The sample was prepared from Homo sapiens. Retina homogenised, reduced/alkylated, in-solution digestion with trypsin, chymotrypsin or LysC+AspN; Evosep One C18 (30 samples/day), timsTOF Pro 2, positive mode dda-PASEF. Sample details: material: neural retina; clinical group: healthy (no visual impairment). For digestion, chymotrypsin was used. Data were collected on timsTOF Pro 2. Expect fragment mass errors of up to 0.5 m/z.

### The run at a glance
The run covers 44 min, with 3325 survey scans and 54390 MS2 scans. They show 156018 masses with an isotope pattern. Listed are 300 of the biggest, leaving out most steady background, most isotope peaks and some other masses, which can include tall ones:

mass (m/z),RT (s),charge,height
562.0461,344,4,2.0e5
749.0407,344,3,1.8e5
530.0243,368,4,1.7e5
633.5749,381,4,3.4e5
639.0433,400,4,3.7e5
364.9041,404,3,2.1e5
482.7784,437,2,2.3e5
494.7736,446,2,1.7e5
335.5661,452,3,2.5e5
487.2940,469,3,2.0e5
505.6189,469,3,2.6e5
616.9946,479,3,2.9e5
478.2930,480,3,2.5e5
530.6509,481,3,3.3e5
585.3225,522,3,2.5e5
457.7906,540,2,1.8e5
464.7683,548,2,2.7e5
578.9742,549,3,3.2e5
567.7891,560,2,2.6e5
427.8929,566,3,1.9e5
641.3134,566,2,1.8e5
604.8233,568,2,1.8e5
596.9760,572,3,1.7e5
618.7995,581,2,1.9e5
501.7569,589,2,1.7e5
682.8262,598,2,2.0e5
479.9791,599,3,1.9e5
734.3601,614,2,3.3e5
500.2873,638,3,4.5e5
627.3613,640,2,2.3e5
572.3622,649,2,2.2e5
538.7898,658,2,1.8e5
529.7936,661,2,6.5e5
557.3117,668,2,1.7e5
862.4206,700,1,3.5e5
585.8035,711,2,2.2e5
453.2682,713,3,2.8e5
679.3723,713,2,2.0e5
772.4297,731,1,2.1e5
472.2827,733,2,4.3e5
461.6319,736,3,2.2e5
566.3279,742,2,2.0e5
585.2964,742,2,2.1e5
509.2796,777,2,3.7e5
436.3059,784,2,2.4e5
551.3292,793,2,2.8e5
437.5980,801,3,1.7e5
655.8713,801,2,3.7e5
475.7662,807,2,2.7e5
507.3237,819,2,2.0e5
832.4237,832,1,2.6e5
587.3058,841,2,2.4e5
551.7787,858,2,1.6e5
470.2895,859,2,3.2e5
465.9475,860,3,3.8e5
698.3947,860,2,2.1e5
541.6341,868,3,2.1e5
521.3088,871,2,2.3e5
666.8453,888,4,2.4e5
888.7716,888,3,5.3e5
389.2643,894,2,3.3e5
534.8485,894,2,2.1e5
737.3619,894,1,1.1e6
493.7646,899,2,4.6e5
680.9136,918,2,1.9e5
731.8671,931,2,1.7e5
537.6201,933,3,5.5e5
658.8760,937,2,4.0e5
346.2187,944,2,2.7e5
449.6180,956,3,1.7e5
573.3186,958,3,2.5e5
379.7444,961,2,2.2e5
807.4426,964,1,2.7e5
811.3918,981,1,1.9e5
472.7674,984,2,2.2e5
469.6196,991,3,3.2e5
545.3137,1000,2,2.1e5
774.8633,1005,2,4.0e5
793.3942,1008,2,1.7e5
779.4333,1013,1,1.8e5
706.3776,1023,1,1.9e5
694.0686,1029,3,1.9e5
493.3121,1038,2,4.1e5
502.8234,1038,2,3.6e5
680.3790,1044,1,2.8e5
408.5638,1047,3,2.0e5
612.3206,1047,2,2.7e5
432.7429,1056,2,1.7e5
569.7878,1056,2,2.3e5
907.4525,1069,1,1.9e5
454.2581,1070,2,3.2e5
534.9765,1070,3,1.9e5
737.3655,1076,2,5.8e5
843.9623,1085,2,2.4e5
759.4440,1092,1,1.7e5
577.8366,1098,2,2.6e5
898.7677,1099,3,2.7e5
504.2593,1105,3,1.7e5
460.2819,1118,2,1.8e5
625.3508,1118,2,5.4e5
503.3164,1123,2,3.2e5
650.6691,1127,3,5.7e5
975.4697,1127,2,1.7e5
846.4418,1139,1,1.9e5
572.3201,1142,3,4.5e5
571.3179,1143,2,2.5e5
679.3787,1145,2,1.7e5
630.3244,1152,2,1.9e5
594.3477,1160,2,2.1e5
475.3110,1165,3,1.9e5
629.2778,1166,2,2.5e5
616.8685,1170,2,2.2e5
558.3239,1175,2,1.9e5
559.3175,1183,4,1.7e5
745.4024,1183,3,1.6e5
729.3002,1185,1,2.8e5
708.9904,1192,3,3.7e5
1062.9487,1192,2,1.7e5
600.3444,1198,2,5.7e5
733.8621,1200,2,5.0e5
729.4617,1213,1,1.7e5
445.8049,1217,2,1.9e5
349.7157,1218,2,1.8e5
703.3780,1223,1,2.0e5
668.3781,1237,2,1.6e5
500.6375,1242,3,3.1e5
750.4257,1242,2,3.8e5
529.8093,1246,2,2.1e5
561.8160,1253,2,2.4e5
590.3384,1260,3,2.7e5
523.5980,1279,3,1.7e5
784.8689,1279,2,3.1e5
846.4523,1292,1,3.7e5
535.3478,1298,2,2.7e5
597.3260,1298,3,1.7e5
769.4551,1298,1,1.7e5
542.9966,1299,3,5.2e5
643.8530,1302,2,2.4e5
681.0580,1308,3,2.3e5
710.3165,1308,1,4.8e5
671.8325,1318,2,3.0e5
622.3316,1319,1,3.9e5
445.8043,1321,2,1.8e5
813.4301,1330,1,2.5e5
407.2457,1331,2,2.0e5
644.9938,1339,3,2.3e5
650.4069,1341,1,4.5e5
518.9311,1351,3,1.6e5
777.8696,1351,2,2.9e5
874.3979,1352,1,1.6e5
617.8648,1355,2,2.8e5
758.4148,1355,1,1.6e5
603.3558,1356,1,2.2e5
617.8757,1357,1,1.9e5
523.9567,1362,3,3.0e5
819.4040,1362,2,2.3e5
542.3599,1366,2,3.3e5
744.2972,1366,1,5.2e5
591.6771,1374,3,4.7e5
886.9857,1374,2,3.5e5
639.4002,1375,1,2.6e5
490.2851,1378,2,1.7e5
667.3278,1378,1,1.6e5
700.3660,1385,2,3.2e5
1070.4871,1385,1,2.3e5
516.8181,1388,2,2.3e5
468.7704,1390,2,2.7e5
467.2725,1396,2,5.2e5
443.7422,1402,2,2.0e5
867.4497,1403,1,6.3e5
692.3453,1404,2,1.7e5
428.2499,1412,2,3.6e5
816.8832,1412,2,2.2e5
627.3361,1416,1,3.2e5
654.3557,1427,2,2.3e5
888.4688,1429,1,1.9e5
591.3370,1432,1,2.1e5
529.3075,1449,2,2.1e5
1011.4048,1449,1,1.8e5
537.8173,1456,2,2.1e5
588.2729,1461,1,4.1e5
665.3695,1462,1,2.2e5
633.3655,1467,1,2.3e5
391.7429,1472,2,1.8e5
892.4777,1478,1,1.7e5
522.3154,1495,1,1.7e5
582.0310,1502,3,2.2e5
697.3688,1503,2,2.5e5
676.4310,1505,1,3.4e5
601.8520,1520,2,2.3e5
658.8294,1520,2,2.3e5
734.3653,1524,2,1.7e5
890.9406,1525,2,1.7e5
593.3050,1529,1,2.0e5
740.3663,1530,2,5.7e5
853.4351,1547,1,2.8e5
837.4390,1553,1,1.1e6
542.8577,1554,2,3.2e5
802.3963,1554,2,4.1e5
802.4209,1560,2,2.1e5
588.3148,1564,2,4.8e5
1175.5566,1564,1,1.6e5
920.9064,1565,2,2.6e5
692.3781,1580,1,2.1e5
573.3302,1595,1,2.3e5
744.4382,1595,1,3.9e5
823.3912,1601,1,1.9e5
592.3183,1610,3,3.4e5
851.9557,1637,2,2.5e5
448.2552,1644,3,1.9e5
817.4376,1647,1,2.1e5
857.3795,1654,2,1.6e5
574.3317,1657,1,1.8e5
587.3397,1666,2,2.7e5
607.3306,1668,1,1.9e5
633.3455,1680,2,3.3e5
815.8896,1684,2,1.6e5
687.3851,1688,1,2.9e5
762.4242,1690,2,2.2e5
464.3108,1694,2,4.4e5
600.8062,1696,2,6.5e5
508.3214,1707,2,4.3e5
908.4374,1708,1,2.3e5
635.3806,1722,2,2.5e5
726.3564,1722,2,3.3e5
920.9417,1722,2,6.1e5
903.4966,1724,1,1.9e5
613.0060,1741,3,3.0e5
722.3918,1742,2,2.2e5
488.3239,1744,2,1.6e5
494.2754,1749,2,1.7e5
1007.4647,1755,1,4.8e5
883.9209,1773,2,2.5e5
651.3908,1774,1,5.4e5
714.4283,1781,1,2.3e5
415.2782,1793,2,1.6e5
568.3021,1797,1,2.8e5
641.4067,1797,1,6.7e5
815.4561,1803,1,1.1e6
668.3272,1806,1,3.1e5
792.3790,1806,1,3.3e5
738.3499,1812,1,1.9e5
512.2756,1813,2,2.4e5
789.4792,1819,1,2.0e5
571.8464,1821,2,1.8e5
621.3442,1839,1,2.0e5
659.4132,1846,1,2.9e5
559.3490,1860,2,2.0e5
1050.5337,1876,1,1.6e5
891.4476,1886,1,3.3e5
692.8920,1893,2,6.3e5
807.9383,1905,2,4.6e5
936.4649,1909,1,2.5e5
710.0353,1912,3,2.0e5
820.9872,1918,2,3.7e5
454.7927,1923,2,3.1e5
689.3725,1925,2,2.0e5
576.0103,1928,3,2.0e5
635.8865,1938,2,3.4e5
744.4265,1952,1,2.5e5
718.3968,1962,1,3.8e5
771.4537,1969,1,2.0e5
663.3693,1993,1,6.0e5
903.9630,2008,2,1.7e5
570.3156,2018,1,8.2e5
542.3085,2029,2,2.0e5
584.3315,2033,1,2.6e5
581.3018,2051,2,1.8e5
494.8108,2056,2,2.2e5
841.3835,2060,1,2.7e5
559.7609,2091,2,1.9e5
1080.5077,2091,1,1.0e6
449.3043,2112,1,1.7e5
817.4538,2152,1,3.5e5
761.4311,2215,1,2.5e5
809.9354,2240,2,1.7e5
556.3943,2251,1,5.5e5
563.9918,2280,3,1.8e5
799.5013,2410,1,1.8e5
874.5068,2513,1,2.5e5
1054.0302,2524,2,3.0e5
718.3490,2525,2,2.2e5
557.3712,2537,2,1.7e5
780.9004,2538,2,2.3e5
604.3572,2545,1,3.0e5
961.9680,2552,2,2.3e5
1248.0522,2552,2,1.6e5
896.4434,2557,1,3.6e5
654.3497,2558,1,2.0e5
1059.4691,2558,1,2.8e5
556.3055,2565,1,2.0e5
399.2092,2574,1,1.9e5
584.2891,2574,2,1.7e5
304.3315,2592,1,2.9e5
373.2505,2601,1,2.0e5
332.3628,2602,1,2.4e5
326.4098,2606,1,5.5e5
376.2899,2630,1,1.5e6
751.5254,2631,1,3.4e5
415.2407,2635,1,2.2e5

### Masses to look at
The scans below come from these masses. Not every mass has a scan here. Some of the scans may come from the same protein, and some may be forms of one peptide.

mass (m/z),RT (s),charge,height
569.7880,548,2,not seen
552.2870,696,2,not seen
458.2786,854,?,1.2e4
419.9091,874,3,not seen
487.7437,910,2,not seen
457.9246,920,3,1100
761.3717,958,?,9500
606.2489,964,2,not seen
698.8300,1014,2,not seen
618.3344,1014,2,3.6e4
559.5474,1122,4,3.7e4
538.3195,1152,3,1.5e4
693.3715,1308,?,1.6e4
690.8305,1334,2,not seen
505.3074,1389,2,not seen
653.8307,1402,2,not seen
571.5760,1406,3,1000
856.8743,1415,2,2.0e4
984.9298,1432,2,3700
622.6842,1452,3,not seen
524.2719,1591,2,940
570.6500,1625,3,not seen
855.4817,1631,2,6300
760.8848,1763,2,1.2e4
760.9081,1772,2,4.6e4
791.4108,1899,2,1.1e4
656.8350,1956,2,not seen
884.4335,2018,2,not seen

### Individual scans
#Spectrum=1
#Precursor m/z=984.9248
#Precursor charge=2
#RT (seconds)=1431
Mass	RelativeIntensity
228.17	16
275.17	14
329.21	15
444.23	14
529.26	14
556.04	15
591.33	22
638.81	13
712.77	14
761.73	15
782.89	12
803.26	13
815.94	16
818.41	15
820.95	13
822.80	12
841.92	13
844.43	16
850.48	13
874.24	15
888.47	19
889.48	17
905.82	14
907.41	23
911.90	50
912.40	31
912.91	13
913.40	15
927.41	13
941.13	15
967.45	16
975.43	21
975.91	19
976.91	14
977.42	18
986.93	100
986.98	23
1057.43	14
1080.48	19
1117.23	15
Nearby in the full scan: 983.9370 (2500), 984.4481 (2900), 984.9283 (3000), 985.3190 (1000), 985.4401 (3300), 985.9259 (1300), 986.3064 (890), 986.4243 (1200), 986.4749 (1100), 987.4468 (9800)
Ranking:
1) DAKEQEMTEMRDVMQQ: 0.80
2) something unlisted: 0.20
From: Lamin-B2 (LMNB2, Q03252), if the peptide is right
Fragment ions:
* 275.17 = y2
* 907.41 = y7
* 927.41 = y15^2
* 444.23 = b4
* 911.90 = b15^2
* 975.91 = p-H2O^2

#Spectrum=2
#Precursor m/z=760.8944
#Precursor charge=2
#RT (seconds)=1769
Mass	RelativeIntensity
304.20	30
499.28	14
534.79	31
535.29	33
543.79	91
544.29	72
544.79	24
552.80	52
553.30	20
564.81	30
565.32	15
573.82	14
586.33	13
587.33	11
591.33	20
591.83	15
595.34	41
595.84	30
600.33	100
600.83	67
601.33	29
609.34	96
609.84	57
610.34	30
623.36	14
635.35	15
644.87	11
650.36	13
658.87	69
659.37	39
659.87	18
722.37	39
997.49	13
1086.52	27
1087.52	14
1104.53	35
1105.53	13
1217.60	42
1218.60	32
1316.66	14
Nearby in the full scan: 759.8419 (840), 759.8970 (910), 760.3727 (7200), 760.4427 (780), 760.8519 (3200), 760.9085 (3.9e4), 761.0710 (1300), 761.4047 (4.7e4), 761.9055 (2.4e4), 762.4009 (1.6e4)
Ranking:
1) AAGAGVAHSPPSTLVW: 0.90
From: Lamin-B2 (LMNB2, Q03252)
Fragment ions:
* 304.20 = y2
* 635.35 = b8
* 722.37 = b9
* 1104.53 = b13
* 552.80 = b13^2
* 1217.60 = b14
* 609.34 = b14^2
* 1316.66 = b15
* 658.87 = b15^2
* 1086.52 = b13-H2O
* 1087.52 = b13-H2O+i
* 1105.53 = b13+i
* 1218.60 = b14+i

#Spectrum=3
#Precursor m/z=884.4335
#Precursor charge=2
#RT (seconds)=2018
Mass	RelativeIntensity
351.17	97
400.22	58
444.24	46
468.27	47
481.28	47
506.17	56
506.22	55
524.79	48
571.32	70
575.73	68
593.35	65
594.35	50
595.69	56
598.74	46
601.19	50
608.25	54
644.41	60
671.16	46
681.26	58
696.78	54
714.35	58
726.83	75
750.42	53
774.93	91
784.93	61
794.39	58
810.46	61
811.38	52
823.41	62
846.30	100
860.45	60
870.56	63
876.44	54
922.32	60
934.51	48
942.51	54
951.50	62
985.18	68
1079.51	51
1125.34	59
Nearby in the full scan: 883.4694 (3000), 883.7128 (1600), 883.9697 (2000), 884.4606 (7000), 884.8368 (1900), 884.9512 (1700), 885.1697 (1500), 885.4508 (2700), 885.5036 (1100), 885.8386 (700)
Ranking: unassigned

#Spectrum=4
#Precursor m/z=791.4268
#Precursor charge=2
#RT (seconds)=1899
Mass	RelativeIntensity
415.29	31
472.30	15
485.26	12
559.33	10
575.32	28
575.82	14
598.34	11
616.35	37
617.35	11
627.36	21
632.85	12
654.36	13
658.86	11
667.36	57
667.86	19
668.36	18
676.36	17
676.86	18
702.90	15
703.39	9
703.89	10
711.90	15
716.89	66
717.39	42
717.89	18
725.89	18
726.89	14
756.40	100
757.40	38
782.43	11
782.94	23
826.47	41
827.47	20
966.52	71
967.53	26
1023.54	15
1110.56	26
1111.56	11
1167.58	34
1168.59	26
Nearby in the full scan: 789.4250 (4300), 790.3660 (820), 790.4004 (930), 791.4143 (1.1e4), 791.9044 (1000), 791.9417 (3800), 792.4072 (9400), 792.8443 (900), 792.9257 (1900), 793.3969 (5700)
Ranking:
1) RLEVEEPLGSGPSVL: 0.99
From: Lamin-B2 (LMNB2, Q03252)
Fragment ions:
* 415.29 = y4
* 472.30 = y5
* 559.33 = y6
* 616.35 = y7
* 826.47 = y9
* 627.36 = b5
* 756.40 = b6
* 966.52 = b8
* 1023.54 = b9
* 1110.56 = b10
* 1167.58 = b11
* 632.85 = b12^2
* 676.36 = b13^2
* 725.89 = b14^2
* 598.34 = y7-H2O
* 782.43 = p-H2O^2
* 617.35 = y7+i
* 757.40 = b6+i
* 827.47 = y9+i
* 967.53 = b8+i
* 1111.56 = b10+i
* 1168.59 = b11+i

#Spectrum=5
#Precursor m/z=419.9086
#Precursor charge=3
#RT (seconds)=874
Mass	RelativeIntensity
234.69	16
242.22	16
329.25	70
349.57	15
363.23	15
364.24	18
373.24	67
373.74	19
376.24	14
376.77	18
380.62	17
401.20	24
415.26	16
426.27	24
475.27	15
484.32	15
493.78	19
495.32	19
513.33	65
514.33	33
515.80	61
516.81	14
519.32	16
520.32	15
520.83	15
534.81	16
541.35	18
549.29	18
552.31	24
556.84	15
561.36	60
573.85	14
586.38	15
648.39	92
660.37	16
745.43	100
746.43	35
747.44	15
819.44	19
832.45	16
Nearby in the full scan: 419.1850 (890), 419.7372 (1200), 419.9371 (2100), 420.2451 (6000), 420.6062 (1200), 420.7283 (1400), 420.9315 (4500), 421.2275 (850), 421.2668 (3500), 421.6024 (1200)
Ranking:
1) KLSPSPSSRVTV: 0.99
From: Lamin-B2 (LMNB2, Q03252) (or a close relative)
Fragment ions:
* 561.36 = y5
* 648.39 = y6
* 745.43 = y7
* 373.24 = y7^2
* 832.45 = y8
* 242.22 = b2
* 329.25 = b3
* 426.27 = b4
* 513.33 = b5
* 495.32 = b5-H2O
* 746.43 = y7+i

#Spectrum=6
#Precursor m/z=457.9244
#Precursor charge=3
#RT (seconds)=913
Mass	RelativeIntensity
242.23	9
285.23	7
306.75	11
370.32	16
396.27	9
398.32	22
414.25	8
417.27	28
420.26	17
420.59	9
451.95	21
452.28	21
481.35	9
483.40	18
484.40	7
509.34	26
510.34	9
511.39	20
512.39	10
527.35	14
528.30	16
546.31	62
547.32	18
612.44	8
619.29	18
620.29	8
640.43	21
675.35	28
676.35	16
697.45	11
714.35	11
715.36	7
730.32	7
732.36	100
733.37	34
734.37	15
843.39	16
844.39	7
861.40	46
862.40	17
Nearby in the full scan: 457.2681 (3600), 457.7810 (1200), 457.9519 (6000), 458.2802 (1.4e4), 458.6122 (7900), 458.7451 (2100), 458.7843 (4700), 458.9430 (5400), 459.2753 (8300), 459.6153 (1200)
Ranking:
1) RKLLEGEEERL: 0.99
From: Lamin-B2 (LMNB2, Q03252) (or a close relative)
Fragment ions:
* 417.27 = y3
* 546.31 = y4
* 675.35 = y5
* 732.36 = y6
* 861.40 = y7
* 285.23 = b2
* 398.32 = b3
* 511.39 = b4
* 640.43 = b5
* 697.45 = b6
* 528.30 = y4-H2O
* 714.35 = y6-H2O
* 843.39 = y7-H2O
* 370.32 = a3
* 483.40 = a4
* 451.95 = p-H2O^3
* 547.32 = y4+i
* 676.35 = y5+i
* 733.37 = y6+i
* 862.40 = y7+i

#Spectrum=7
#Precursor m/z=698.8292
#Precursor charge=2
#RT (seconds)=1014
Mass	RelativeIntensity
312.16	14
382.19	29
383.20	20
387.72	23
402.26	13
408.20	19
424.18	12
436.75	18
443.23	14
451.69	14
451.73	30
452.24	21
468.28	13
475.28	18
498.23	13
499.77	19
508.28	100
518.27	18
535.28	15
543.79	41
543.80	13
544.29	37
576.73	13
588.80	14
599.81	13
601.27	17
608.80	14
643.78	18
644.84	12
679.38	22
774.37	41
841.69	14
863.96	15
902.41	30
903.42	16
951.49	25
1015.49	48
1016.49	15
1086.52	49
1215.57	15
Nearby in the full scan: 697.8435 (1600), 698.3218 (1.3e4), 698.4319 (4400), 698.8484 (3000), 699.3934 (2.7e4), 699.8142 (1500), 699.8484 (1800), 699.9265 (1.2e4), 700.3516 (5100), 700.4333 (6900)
Ranking:
1) RDVM(+15.99)QQQLAEY: 0.99
From: Lamin-B2 (LMNB2, Q03252)
Fragment ions:
* 382.19 = y3
* 518.27 = b4
* 774.37 = b6
* 387.72 = b6^2
* 902.41 = b7
* 451.73 = b7^2
* 1015.49 = b8
* 508.28 = b8^2
* 1086.52 = b9
* 543.79 = b9^2
* 1215.57 = b10
* 903.42 = b7+i
* 1016.49 = b8+i

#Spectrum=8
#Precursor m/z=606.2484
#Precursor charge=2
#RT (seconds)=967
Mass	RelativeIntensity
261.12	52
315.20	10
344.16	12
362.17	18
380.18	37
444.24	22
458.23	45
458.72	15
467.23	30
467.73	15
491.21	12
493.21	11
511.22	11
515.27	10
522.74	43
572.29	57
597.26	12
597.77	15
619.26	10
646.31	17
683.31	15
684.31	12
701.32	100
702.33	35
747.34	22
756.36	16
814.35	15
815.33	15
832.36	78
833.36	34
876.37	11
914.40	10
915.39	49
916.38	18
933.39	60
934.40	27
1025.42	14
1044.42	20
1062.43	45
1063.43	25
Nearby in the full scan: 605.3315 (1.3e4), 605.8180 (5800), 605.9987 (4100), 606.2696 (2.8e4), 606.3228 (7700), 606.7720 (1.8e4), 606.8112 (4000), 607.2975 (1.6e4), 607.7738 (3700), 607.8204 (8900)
Ranking:
1) DAKEQEMTEM: 0.99
From: Lamin-B2 (LMNB2, Q03252)
Fragment ions:
* 380.18 = y3
* 511.22 = y4
* 1025.42 = y8
* 315.20 = b3
* 444.24 = b4
* 572.29 = b5
* 701.32 = b6
* 832.36 = b7
* 933.39 = b8
* 467.23 = b8^2
* 1062.43 = b9
* 261.12 = y2-H2O
* 362.17 = y3-H2O
* 493.21 = y4-H2O
* 683.31 = b6-H2O
* 814.35 = b7-H2O
* 815.33 = b7-NH3
* 915.39 = b8-H2O
* 1044.42 = b9-H2O
* 597.26 = p-H2O^2
* 702.33 = b6+i
* 833.36 = b7+i
* 934.40 = b8+i
* 1063.43 = b9+i

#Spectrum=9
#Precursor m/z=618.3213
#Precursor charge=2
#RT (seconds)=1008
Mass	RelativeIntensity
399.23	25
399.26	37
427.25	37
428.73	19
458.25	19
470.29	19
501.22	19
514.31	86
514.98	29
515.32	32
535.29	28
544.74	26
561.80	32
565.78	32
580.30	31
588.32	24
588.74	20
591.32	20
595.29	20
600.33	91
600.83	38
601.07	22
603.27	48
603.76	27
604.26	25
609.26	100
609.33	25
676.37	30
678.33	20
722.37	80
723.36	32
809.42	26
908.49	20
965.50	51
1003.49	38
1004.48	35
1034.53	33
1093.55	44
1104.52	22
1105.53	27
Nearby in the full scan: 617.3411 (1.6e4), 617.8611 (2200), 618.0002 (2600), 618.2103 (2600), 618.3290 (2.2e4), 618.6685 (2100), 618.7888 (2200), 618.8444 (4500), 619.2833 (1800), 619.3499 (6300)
Ranking:
1) AAGAGVAHSPPSTL: 0.99
From: Lamin-B2 (LMNB2, Q03252)
Fragment ions:
* 514.31 = y5
* 809.42 = y8
* 908.49 = y9
* 965.50 = y10
* 1093.55 = y12
* 427.25 = b6
* 722.37 = b9
* 1003.49 = b12
* 1104.52 = b13
* 470.29 = a7
* 399.23 = a6 or y4-H2O
* 609.26 = p-H2O^2
* 723.36 = b9+i

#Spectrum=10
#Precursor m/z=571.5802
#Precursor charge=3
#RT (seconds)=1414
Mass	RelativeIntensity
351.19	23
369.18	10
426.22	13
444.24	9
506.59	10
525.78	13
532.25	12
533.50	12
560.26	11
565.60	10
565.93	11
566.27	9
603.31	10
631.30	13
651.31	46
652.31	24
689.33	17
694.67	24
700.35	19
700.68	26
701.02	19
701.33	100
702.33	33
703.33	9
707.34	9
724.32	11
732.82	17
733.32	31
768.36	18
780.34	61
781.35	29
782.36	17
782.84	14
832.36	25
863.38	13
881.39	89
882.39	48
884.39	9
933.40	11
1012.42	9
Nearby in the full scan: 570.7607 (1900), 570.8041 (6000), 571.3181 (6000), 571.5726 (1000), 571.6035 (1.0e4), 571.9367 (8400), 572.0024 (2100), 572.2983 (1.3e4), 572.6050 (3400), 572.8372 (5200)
Against scan 8, the neutral mass is about 501.24 Da heavier. Recurring here: that scan's b4, b6, b7 and b8. Shifted by that mass: that scan's y3 to 881.39 (y7 here), y4 to 1012.42 (y8 here).
Ranking:
1) DAKEQEMTEMRDVM: 0.99
From: Lamin-B2 (LMNB2, Q03252)
Fragment ions:
* 651.31 = y5
* 780.34 = y6
* 881.39 = y7
* 1012.42 = y8
* 506.59 = y8^2
* 533.50 = y13^3
* 444.24 = b4
* 701.33 = b6
* 351.19 = b6^2
* 832.36 = b7
* 933.40 = b8
* 732.82 = b12^2
* 863.38 = y7-H2O
* 426.22 = b4-H2O
* 565.93 = p-H2O^3
* 652.31 = y5+i
* 702.33 = b6+i
* 781.35 = y6+i
* 882.39 = y7+i

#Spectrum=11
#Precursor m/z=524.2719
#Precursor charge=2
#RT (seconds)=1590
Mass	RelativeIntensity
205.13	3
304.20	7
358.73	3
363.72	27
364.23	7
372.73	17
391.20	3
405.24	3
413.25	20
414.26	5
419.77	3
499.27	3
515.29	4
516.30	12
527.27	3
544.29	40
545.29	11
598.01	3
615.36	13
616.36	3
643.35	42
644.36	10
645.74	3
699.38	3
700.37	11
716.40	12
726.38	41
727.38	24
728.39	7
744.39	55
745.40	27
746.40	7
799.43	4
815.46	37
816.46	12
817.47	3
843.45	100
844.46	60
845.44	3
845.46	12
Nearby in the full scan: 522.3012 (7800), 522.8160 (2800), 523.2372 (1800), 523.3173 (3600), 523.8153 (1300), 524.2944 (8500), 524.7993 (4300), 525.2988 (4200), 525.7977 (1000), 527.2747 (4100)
Ranking:
1) RAGQMVTVW: 0.95
From: Lamin-B2 (LMNB2, Q03252)
Fragment ions:
* 205.13 = y1
* 304.20 = y2
* 405.24 = y3
* 413.25 = b4
* 544.29 = b5
* 643.35 = b6
* 744.39 = b7
* 372.73 = b7^2
* 843.45 = b8
* 527.27 = b5-NH3
* 726.38 = b7-H2O
* 615.36 = a6
* 716.40 = a7
* 515.29 = p-H2O^2
* 414.26 = b4+i
* 545.29 = b5+i
* 644.36 = b6+i
* 844.46 = b8+i

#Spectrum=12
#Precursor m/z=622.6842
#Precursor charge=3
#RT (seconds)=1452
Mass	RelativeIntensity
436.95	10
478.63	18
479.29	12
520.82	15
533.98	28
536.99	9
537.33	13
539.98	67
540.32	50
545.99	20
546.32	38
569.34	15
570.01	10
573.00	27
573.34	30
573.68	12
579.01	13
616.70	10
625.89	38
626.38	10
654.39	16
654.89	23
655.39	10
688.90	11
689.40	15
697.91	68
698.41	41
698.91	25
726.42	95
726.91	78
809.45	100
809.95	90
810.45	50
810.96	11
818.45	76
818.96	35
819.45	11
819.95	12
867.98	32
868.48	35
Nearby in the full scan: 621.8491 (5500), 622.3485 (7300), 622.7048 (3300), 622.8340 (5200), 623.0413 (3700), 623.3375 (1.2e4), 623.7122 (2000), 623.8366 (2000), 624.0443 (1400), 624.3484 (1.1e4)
Ranking:
1) RKRLEVEEPLGSGPSVL: 0.99
From: Lamin-B2 (LMNB2, Q03252)
Fragment ions:
* 520.82 = b8^2
* 569.34 = b9^2
* 625.89 = b10^2
* 654.39 = b11^2
* 697.91 = b12^2
* 726.42 = b13^2
* 818.45 = b15^2
* 546.32 = b15^3
* 867.98 = b16^2
* 537.33 = b4-NH3

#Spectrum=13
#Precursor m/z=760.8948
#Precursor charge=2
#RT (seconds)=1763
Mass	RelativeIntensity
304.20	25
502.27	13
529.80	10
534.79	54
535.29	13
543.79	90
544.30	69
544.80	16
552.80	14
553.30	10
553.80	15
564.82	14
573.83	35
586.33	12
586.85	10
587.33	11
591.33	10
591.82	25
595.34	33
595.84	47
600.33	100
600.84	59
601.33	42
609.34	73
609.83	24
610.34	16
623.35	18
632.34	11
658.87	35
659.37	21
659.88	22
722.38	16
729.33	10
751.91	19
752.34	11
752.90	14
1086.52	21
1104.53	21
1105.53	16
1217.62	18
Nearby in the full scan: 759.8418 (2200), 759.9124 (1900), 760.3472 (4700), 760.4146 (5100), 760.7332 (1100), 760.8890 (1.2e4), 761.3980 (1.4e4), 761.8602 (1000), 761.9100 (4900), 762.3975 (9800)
The same precursor as scan 2 and at about the same time. The peaks in common include that scan's b9, b13, b13^2, b14, b14^2, b15^2 and y2.
Ranking:
1) AAGAGVAHSPPSTLVW: 0.90
From: Lamin-B2 (LMNB2, Q03252)
Fragment ions:
* 304.20 = y2
* 722.38 = b9
* 502.27 = b12^2
* 1104.53 = b13
* 552.80 = b13^2
* 1217.62 = b14
* 609.34 = b14^2
* 658.87 = b15^2
* 1086.52 = b13-H2O
* 751.91 = p-H2O^2
* 1105.53 = b13+i

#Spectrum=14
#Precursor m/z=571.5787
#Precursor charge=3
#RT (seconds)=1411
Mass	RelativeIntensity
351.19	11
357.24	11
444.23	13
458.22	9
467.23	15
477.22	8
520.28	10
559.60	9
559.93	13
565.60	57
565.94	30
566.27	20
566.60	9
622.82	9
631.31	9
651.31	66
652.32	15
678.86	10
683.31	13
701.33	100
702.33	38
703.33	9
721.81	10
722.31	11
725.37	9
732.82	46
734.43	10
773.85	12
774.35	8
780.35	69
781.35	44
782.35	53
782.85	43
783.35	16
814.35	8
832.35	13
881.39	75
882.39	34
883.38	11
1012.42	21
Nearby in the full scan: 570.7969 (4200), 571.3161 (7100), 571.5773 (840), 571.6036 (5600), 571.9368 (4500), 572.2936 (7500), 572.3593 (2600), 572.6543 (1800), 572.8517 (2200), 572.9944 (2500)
Same precursor as scan 10 and at about the same time. Shared peaks include scan 10's b6, b6^2, b7, b12^2, y5, y6, y7 and y8.
Ranking:
1) DAKEQEMTEMRDVM: 0.99
From: Lamin-B2 (LMNB2, Q03252)
Fragment ions:
* 520.28 = y4
* 651.31 = y5
* 780.35 = y6
* 881.39 = y7
* 1012.42 = y8
* 444.23 = b4
* 701.33 = b6
* 351.19 = b6^2
* 832.35 = b7
* 467.23 = b8^2
* 732.82 = b12^2
* 782.35 = b13^2
* 683.31 = b6-H2O
* 814.35 = b7-H2O
* 458.22 = b8-H2O^2
* 565.60 = p-H2O^3
* 652.32 = y5+i
* 702.33 = b6+i
* 781.35 = y6+i
* 882.39 = y7+i

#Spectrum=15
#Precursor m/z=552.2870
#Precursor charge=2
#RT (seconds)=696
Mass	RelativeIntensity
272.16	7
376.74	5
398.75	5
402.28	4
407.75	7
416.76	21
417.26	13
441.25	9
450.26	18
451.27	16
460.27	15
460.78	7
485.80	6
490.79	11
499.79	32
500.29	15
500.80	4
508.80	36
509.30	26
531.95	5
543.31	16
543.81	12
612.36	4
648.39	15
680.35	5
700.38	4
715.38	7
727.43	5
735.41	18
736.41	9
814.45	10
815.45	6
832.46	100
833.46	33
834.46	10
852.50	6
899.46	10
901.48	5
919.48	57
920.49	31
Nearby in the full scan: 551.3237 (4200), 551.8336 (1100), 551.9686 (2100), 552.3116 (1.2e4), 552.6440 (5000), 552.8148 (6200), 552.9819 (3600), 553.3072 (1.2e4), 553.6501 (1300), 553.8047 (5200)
Ranking:
1) SPSPSSRVTVS: 0.99
From: Lamin-B2 (LMNB2, Q03252) (or a close relative)
Fragment ions:
* 648.39 = y6
* 735.41 = y7
* 832.46 = y8
* 416.76 = y8^2
* 919.48 = y9
* 460.27 = y9^2
* 508.80 = y10^2
* 272.16 = b3
* 899.46 = b9
* 450.26 = b9^2
* 814.45 = y8-H2O
* 407.75 = y8-H2O^2
* 901.48 = y9-H2O
* 499.79 = b10^2 or y10-H2O^2
* 736.41 = y7+i
* 833.46 = y8+i
* 920.49 = y9+i

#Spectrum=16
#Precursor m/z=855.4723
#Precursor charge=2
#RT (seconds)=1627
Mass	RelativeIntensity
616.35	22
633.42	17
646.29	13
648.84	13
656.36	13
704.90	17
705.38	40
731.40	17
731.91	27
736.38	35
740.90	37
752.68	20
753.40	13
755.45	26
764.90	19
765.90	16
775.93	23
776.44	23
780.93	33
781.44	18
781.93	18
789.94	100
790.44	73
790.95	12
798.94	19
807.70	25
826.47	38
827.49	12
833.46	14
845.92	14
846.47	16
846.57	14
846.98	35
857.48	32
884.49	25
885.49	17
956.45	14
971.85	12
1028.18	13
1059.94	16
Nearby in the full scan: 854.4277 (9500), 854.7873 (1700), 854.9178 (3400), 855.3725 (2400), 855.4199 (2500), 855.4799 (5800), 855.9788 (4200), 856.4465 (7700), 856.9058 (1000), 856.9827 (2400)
Compared with scan 4, this peptide measures about 128.09 Da heavier. The peaks in common include scan 4's y7 and y9. Moved by the same mass, divided by the ion's charge: scan 4's b5 to 755.45 (b6 here), b6 to 884.49 (b7 here), b14^2 to 789.94 (b15^2 here).
Ranking:
1) KRLEVEEPLGSGPSVL: 0.90
From: Lamin-B2 (LMNB2, Q03252)
Fragment ions:
* 616.35 = y7
* 826.47 = y9
* 755.45 = b6
* 884.49 = b7
* 789.94 = b15^2
* 846.47 = p-H2O^2
* 827.49 = y9+i
* 885.49 = b7+i

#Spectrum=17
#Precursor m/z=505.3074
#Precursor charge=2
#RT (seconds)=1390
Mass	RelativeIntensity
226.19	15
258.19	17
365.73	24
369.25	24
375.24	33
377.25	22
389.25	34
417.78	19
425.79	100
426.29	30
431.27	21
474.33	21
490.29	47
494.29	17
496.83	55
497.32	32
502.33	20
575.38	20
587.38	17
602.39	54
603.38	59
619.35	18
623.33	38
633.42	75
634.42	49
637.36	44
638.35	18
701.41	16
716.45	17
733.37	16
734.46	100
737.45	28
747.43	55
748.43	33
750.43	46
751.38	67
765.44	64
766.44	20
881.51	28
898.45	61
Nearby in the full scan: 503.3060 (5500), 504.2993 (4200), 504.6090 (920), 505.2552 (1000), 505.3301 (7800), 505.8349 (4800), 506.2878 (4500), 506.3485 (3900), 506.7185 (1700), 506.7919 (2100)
Ranking:
1) KFTPKYIL: 0.99
From: Lamin-B2 (LMNB2, Q03252)
Fragment ions:
* 633.42 = y5
* 734.46 = y6
* 881.51 = y7
* 377.25 = b3
* 474.33 = b4
* 602.39 = b5
* 765.44 = b6
* 716.45 = y6-H2O
* 258.19 = b2-H2O
* 747.43 = b6-H2O
* 737.45 = a6
* 748.43 = b6-H2O+i
* 766.44 = b6+i

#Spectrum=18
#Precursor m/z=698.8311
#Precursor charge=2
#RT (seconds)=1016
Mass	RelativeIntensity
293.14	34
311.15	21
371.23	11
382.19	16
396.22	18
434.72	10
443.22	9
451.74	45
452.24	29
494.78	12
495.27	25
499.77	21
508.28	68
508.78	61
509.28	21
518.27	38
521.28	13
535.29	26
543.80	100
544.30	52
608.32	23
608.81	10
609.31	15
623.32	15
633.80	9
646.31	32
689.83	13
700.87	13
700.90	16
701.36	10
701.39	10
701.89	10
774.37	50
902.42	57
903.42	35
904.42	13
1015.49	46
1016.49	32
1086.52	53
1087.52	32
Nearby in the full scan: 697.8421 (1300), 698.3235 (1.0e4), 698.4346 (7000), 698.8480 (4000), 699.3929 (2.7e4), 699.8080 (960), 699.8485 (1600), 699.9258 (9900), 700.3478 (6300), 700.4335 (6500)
The same precursor as scan 7 and at about the same time. Shared peaks include scan 7's b6, b7, b7^2, b8, b8^2, b9, b9^2 and y3.
Ranking:
1) RDVM(+15.99)QQQLAEY: 0.99
From: Lamin-B2 (LMNB2, Q03252)
Fragment ions:
* 311.15 = y2
* 382.19 = y3
* 495.27 = y4
* 623.32 = y5
* 371.23 = b3
* 518.27 = b4
* 646.31 = b5
* 774.37 = b6
* 902.42 = b7
* 451.74 = b7^2
* 1015.49 = b8
* 508.28 = b8^2
* 1086.52 = b9
* 543.80 = b9^2
* 608.32 = b10^2
* 293.14 = y2-H2O
* 689.83 = p-H2O^2
* 903.42 = b7+i
* 1016.49 = b8+i
* 1087.52 = b9+i

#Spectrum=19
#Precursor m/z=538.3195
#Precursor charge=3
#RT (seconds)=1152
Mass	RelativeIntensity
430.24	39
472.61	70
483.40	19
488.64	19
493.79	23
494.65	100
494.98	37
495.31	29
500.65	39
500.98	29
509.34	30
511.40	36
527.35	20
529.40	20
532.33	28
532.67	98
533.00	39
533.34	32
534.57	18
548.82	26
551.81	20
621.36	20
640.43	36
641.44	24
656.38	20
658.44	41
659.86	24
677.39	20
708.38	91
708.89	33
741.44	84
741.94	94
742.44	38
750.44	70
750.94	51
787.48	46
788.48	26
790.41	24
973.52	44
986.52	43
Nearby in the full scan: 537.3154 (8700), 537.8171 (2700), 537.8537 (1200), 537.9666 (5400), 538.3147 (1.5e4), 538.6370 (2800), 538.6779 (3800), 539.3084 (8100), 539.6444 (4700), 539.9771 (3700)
Against scan 6, this peptide measures about 241.19 Da heavier. The peaks in common include that scan's b4 and b5. Shifted by that mass: that scan's y3 to 658.44 (y5 here), y4 to 787.48 (y6 here), y6 to 973.52 (y8 here).
Ranking:
1) RKLLEGEEERLKL: 0.99
From: Lamin-B2 (LMNB2, Q03252) (or a close relative)
Fragment ions:
* 529.40 = y4
* 658.44 = y5
* 787.48 = y6
* 973.52 = y8
* 551.81 = y9^2
* 511.40 = b4
* 640.43 = b5
* 677.39 = b11^2
* 741.44 = b12^2
* 494.98 = b12^3
* 483.40 = a4
* 532.67 = p-H2O^3
* 788.48 = y6+i

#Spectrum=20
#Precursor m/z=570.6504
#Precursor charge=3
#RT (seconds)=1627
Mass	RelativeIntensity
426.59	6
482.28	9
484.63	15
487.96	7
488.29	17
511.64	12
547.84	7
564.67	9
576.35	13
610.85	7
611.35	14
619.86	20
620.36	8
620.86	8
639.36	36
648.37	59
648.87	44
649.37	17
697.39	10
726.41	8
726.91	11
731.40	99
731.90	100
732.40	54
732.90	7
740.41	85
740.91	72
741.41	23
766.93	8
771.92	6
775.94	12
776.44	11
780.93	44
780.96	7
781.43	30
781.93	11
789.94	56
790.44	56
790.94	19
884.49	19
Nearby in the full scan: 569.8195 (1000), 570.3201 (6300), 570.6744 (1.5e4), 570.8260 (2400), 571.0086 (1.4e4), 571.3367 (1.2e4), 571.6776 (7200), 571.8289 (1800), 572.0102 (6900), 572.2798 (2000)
Compared with scan 4, this peptide measures about 128.09 Da heavier. Moved by the same mass, divided by the ion's charge: that scan's b6 to 884.49 (b7 here), b13^2 to 740.41 (b14^2 here), b14^2 to 789.94 (b15^2 here).
Ranking:
1) KRLEVEEPLGSGPSVL: 0.99
From: Lamin-B2 (LMNB2, Q03252)
Fragment ions:
* 884.49 = b7
* 547.84 = b9^2
* 576.35 = b10^2
* 619.86 = b11^2
* 648.37 = b12^2
* 740.41 = b14^2
* 789.94 = b15^2
* 482.28 = b8-H2O^2
* 610.85 = b11-H2O^2
* 780.96 = b15-H2O^2
* 564.67 = p-H2O^3

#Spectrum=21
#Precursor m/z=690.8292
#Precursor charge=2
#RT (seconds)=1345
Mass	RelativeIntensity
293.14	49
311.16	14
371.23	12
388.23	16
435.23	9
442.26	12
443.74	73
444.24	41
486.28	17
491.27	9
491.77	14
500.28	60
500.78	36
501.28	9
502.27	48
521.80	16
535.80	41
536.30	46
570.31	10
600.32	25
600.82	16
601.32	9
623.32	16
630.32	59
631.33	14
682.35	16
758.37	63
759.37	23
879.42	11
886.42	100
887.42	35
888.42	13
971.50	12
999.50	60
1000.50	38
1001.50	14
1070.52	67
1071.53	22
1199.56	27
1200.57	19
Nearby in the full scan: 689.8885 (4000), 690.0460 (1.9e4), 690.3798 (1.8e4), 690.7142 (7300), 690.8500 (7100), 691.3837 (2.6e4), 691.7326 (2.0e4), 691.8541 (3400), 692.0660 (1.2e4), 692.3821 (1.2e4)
Against scan 7, the neutral mass is about 16.00 Da lighter. Shifted by that mass, divided by the ion's charge: that scan's b4 to 502.27, b6 to 758.37, b7 to 886.42, b7^2 to 443.74, b8 to 999.50.
Ranking:
1) RDVMQQQLAEY: 0.99
From: Lamin-B2 (LMNB2, Q03252)
Fragment ions:
* 311.16 = y2
* 623.32 = y5
* 879.42 = y7
* 371.23 = b3
* 502.27 = b4
* 630.32 = b5
* 758.37 = b6
* 886.42 = b7
* 443.74 = b7^2
* 999.50 = b8
* 500.28 = b8^2
* 1070.52 = b9
* 535.80 = b9^2
* 1199.56 = b10
* 600.32 = b10^2
* 293.14 = y2-H2O
* 971.50 = a8
* 631.33 = b5+i
* 759.37 = b6+i
* 887.42 = b7+i
* 1000.50 = b8+i
* 1071.53 = b9+i
* 1200.57 = b10+i

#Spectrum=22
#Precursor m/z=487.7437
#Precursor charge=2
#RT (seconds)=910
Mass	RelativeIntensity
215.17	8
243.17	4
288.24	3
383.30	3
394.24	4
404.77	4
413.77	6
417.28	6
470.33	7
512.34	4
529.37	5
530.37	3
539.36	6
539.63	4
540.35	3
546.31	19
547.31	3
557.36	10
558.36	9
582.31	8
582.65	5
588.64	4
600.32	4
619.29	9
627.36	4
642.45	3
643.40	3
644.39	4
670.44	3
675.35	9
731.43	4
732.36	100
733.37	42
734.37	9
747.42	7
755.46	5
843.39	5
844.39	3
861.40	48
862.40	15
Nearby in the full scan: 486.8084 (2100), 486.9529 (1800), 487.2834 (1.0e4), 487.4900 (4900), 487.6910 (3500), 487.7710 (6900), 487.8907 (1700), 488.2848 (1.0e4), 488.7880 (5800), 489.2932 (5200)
Against scan 6, this peptide measures about 397.28 Da lighter. Shared peaks include that scan's y3, y4, y5, y6 and y7. Moved by the same mass: scan 6's b5 to 243.17 (b2 here).
Ranking:
1) LEGEEERL: 0.99
From: Lamin-B2 (LMNB2, Q03252) (or a close relative)
Fragment ions:
* 288.24 = y2
* 417.28 = y3
* 546.31 = y4
* 675.35 = y5
* 732.36 = y6
* 861.40 = y7
* 243.17 = b2
* 529.37 = y4-NH3
* 215.17 = a2
* 547.31 = y4+i
* 733.37 = y6+i
* 862.40 = y7+i

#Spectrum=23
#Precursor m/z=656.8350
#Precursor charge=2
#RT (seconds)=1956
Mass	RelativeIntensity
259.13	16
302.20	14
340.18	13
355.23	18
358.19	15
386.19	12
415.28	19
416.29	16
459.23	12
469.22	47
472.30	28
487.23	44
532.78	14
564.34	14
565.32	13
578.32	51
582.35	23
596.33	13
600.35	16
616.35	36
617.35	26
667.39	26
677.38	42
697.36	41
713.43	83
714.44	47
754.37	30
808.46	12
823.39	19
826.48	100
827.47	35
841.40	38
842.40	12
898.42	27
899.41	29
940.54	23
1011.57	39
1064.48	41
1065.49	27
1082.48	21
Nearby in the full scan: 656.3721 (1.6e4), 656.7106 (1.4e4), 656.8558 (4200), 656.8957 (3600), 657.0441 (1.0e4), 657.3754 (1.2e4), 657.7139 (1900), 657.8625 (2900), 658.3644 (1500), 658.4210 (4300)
Against scan 4, this peptide measures about 269.18 Da lighter. Shared peaks include scan 4's y4, y5, y7 and y9. Moved by the same mass: scan 4's b5 to 358.19 (b3 here), b6 to 487.23 (b4 here), b8 to 697.36 (b6 here), b9 to 754.37 (b7 here), b10 to 841.40 (b8 here).
Ranking:
1) EVEEPLGSGPSVL: 0.98
From: Lamin-B2 (LMNB2, Q03252)
Fragment ions:
* 415.28 = y4
* 472.30 = y5
* 616.35 = y7
* 826.48 = y9
* 358.19 = b3
* 487.23 = b4
* 697.36 = b6
* 754.37 = b7
* 841.40 = b8
* 898.42 = b9
* 1082.48 = b11
* 808.46 = y9-H2O
* 340.18 = b3-H2O
* 469.22 = b4-H2O
* 823.39 = b8-H2O
* 1064.48 = b11-H2O
* 459.23 = a4
* 827.47 = y9+i
* 842.40 = b8+i
* 1065.49 = b11-H2O+i

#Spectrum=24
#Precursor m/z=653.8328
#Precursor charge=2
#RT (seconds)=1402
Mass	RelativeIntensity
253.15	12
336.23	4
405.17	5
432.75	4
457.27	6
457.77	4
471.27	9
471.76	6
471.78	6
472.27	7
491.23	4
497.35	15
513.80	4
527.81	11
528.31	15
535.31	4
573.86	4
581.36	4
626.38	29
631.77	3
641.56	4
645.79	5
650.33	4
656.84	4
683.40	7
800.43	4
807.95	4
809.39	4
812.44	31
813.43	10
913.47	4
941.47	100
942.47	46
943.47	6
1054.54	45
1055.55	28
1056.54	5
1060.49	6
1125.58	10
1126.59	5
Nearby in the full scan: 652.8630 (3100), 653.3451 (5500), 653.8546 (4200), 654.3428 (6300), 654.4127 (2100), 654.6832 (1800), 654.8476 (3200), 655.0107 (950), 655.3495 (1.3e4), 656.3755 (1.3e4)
Ranking:
1) RQVLEGEEIAY: 0.99
From: Lamin-B2 (LMNB2, Q03252)
Fragment ions:
* 253.15 = y2
* 497.35 = b4
* 626.38 = b5
* 683.40 = b6
* 812.44 = b7
* 941.47 = b8
* 471.27 = b8^2
* 1054.54 = b9
* 527.81 = b9^2
* 1125.58 = b10
* 913.47 = a8
* 813.43 = b7+i
* 942.47 = b8+i
* 1055.55 = b9+i
* 1126.59 = b10+i

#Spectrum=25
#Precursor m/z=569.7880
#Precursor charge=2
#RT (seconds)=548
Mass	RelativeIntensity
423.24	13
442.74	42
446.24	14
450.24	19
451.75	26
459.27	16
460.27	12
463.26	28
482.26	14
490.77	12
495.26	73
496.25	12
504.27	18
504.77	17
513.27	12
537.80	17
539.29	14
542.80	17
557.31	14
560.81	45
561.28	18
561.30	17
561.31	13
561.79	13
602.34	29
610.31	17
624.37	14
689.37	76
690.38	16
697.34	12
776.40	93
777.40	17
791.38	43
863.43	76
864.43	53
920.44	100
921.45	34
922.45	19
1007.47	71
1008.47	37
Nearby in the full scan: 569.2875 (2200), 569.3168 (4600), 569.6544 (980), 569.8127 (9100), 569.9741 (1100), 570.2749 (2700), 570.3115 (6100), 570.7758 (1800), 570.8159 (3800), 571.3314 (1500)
Ranking:
1) VSRATSSSSGSL: 0.99
From: Lamin-B2 (LMNB2, Q03252)
Fragment ions:
* 450.24 = y5
* 624.37 = y7
* 602.34 = b6
* 689.37 = b7
* 776.40 = b8
* 863.43 = b9
* 920.44 = b10
* 1007.47 = b11
* 504.27 = b11^2
* 560.81 = p-H2O^2
* 690.38 = b7+i
* 777.40 = b8+i
* 864.43 = b9+i
* 921.45 = b10+i
* 1008.47 = b11+i

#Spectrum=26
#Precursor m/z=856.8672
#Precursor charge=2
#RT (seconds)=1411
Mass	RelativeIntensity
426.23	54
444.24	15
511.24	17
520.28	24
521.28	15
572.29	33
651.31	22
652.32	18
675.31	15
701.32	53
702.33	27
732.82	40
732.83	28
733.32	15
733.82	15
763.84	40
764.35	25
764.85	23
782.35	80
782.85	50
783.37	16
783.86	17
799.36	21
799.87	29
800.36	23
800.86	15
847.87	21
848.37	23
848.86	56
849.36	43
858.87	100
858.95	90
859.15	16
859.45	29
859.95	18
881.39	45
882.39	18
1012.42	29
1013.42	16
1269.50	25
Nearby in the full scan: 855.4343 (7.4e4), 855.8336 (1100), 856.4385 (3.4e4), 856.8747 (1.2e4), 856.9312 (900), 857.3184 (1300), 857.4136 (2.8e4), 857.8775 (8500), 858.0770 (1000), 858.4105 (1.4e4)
Same neutral mass as scan 10, in a different charge state and at about the same time. The peaks in common include scan 10's b4, b6, b12^2, y5, y7 and y8.
Ranking:
1) DAKEQEMTEMRDVM: 0.99
From: Lamin-B2 (LMNB2, Q03252)
Fragment ions:
* 520.28 = y4
* 651.31 = y5
* 881.39 = y7
* 1012.42 = y8
* 1269.50 = y10
* 763.84 = y12^2
* 799.36 = y13^2
* 444.24 = b4
* 572.29 = b5
* 701.32 = b6
* 675.31 = b11^2
* 732.82 = b12^2
* 782.35 = b13^2
* 426.23 = b4-H2O
* 847.87 = p-H2O^2
* 702.33 = b6+i
* 882.39 = y7+i
* 1013.42 = y8+i

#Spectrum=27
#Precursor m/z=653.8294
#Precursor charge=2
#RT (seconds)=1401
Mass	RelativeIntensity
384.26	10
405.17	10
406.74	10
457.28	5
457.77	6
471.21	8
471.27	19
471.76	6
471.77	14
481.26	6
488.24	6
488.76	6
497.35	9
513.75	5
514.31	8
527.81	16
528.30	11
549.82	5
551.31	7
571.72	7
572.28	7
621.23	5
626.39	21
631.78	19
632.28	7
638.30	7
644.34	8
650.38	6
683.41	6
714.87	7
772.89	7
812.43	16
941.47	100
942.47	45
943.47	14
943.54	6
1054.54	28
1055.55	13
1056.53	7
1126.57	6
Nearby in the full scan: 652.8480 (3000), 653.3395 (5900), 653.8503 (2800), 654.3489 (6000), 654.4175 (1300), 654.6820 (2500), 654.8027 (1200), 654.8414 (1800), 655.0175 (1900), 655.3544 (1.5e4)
The same precursor as scan 24 and at about the same time. The peaks in common include scan 24's b4, b5, b6, b7, b8, b8^2, b9 and b9^2.
Ranking:
1) RQVLEGEEIAY: 0.90
From: Lamin-B2 (LMNB2, Q03252)
Fragment ions:
* 384.26 = b3
* 497.35 = b4
* 626.39 = b5
* 683.41 = b6
* 812.43 = b7
* 406.74 = b7^2
* 941.47 = b8
* 471.27 = b8^2
* 1054.54 = b9
* 527.81 = b9^2
* 942.47 = b8+i
* 1055.55 = b9+i

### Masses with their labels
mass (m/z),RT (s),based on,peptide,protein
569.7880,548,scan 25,VSRATSSSSGSL,LMNB2
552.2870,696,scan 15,SPSPSSRVTVS,LMNB2 (or a close relative)
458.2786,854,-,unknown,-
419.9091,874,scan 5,KLSPSPSSRVTV,LMNB2 (or a close relative)
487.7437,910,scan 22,LEGEEERL,LMNB2 (or a close relative)
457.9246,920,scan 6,RKLLEGEEERL,LMNB2 (or a close relative)
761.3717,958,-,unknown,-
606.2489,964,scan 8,DAKEQEMTEM,LMNB2
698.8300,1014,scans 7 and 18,RDVM(+15.99)QQQLAEY,LMNB2
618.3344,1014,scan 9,AAGAGVAHSPPSTL,LMNB2
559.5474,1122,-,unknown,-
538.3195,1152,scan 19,RKLLEGEEERLKL,LMNB2 (or a close relative)
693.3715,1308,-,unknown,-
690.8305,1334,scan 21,RDVMQQQLAEY,LMNB2
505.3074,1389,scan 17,KFTPKYIL,LMNB2
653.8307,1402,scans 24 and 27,RQVLEGEEIAY,LMNB2
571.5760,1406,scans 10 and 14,DAKEQEMTEMRDVM,LMNB2
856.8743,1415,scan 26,DAKEQEMTEMRDVM,LMNB2
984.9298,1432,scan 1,DAKEQEMTEMRDVMQQ (uncertain),"LMNB2, if the peptide is right"
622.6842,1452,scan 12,RKRLEVEEPLGSGPSVL,LMNB2
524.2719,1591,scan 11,RAGQMVTVW,LMNB2
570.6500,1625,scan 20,KRLEVEEPLGSGPSVL,LMNB2
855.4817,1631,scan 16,KRLEVEEPLGSGPSVL,LMNB2
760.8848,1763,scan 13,AAGAGVAHSPPSTLVW,LMNB2
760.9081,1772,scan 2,AAGAGVAHSPPSTLVW,LMNB2
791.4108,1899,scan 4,RLEVEEPLGSGPSVL,LMNB2
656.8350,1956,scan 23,EVEEPLGSGPSVL,LMNB2
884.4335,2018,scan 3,unknown,-

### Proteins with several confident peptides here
- Scans 2, 4, 5, 6, 7, 8, 9, 10, 11, 12, 13, 14, 15, 16, 17, 18, 19, 20, 21, 22, 23, 24, 25, 26 and 27: 18 peptides of Lamin-B2 (LMNB2, Q03252). These scans cover residues 354-374, 392-425, 436-452 and 505-548 of its 620 residues. 5 of the peptides could also come from a close relative. Scan 1 may belong here too.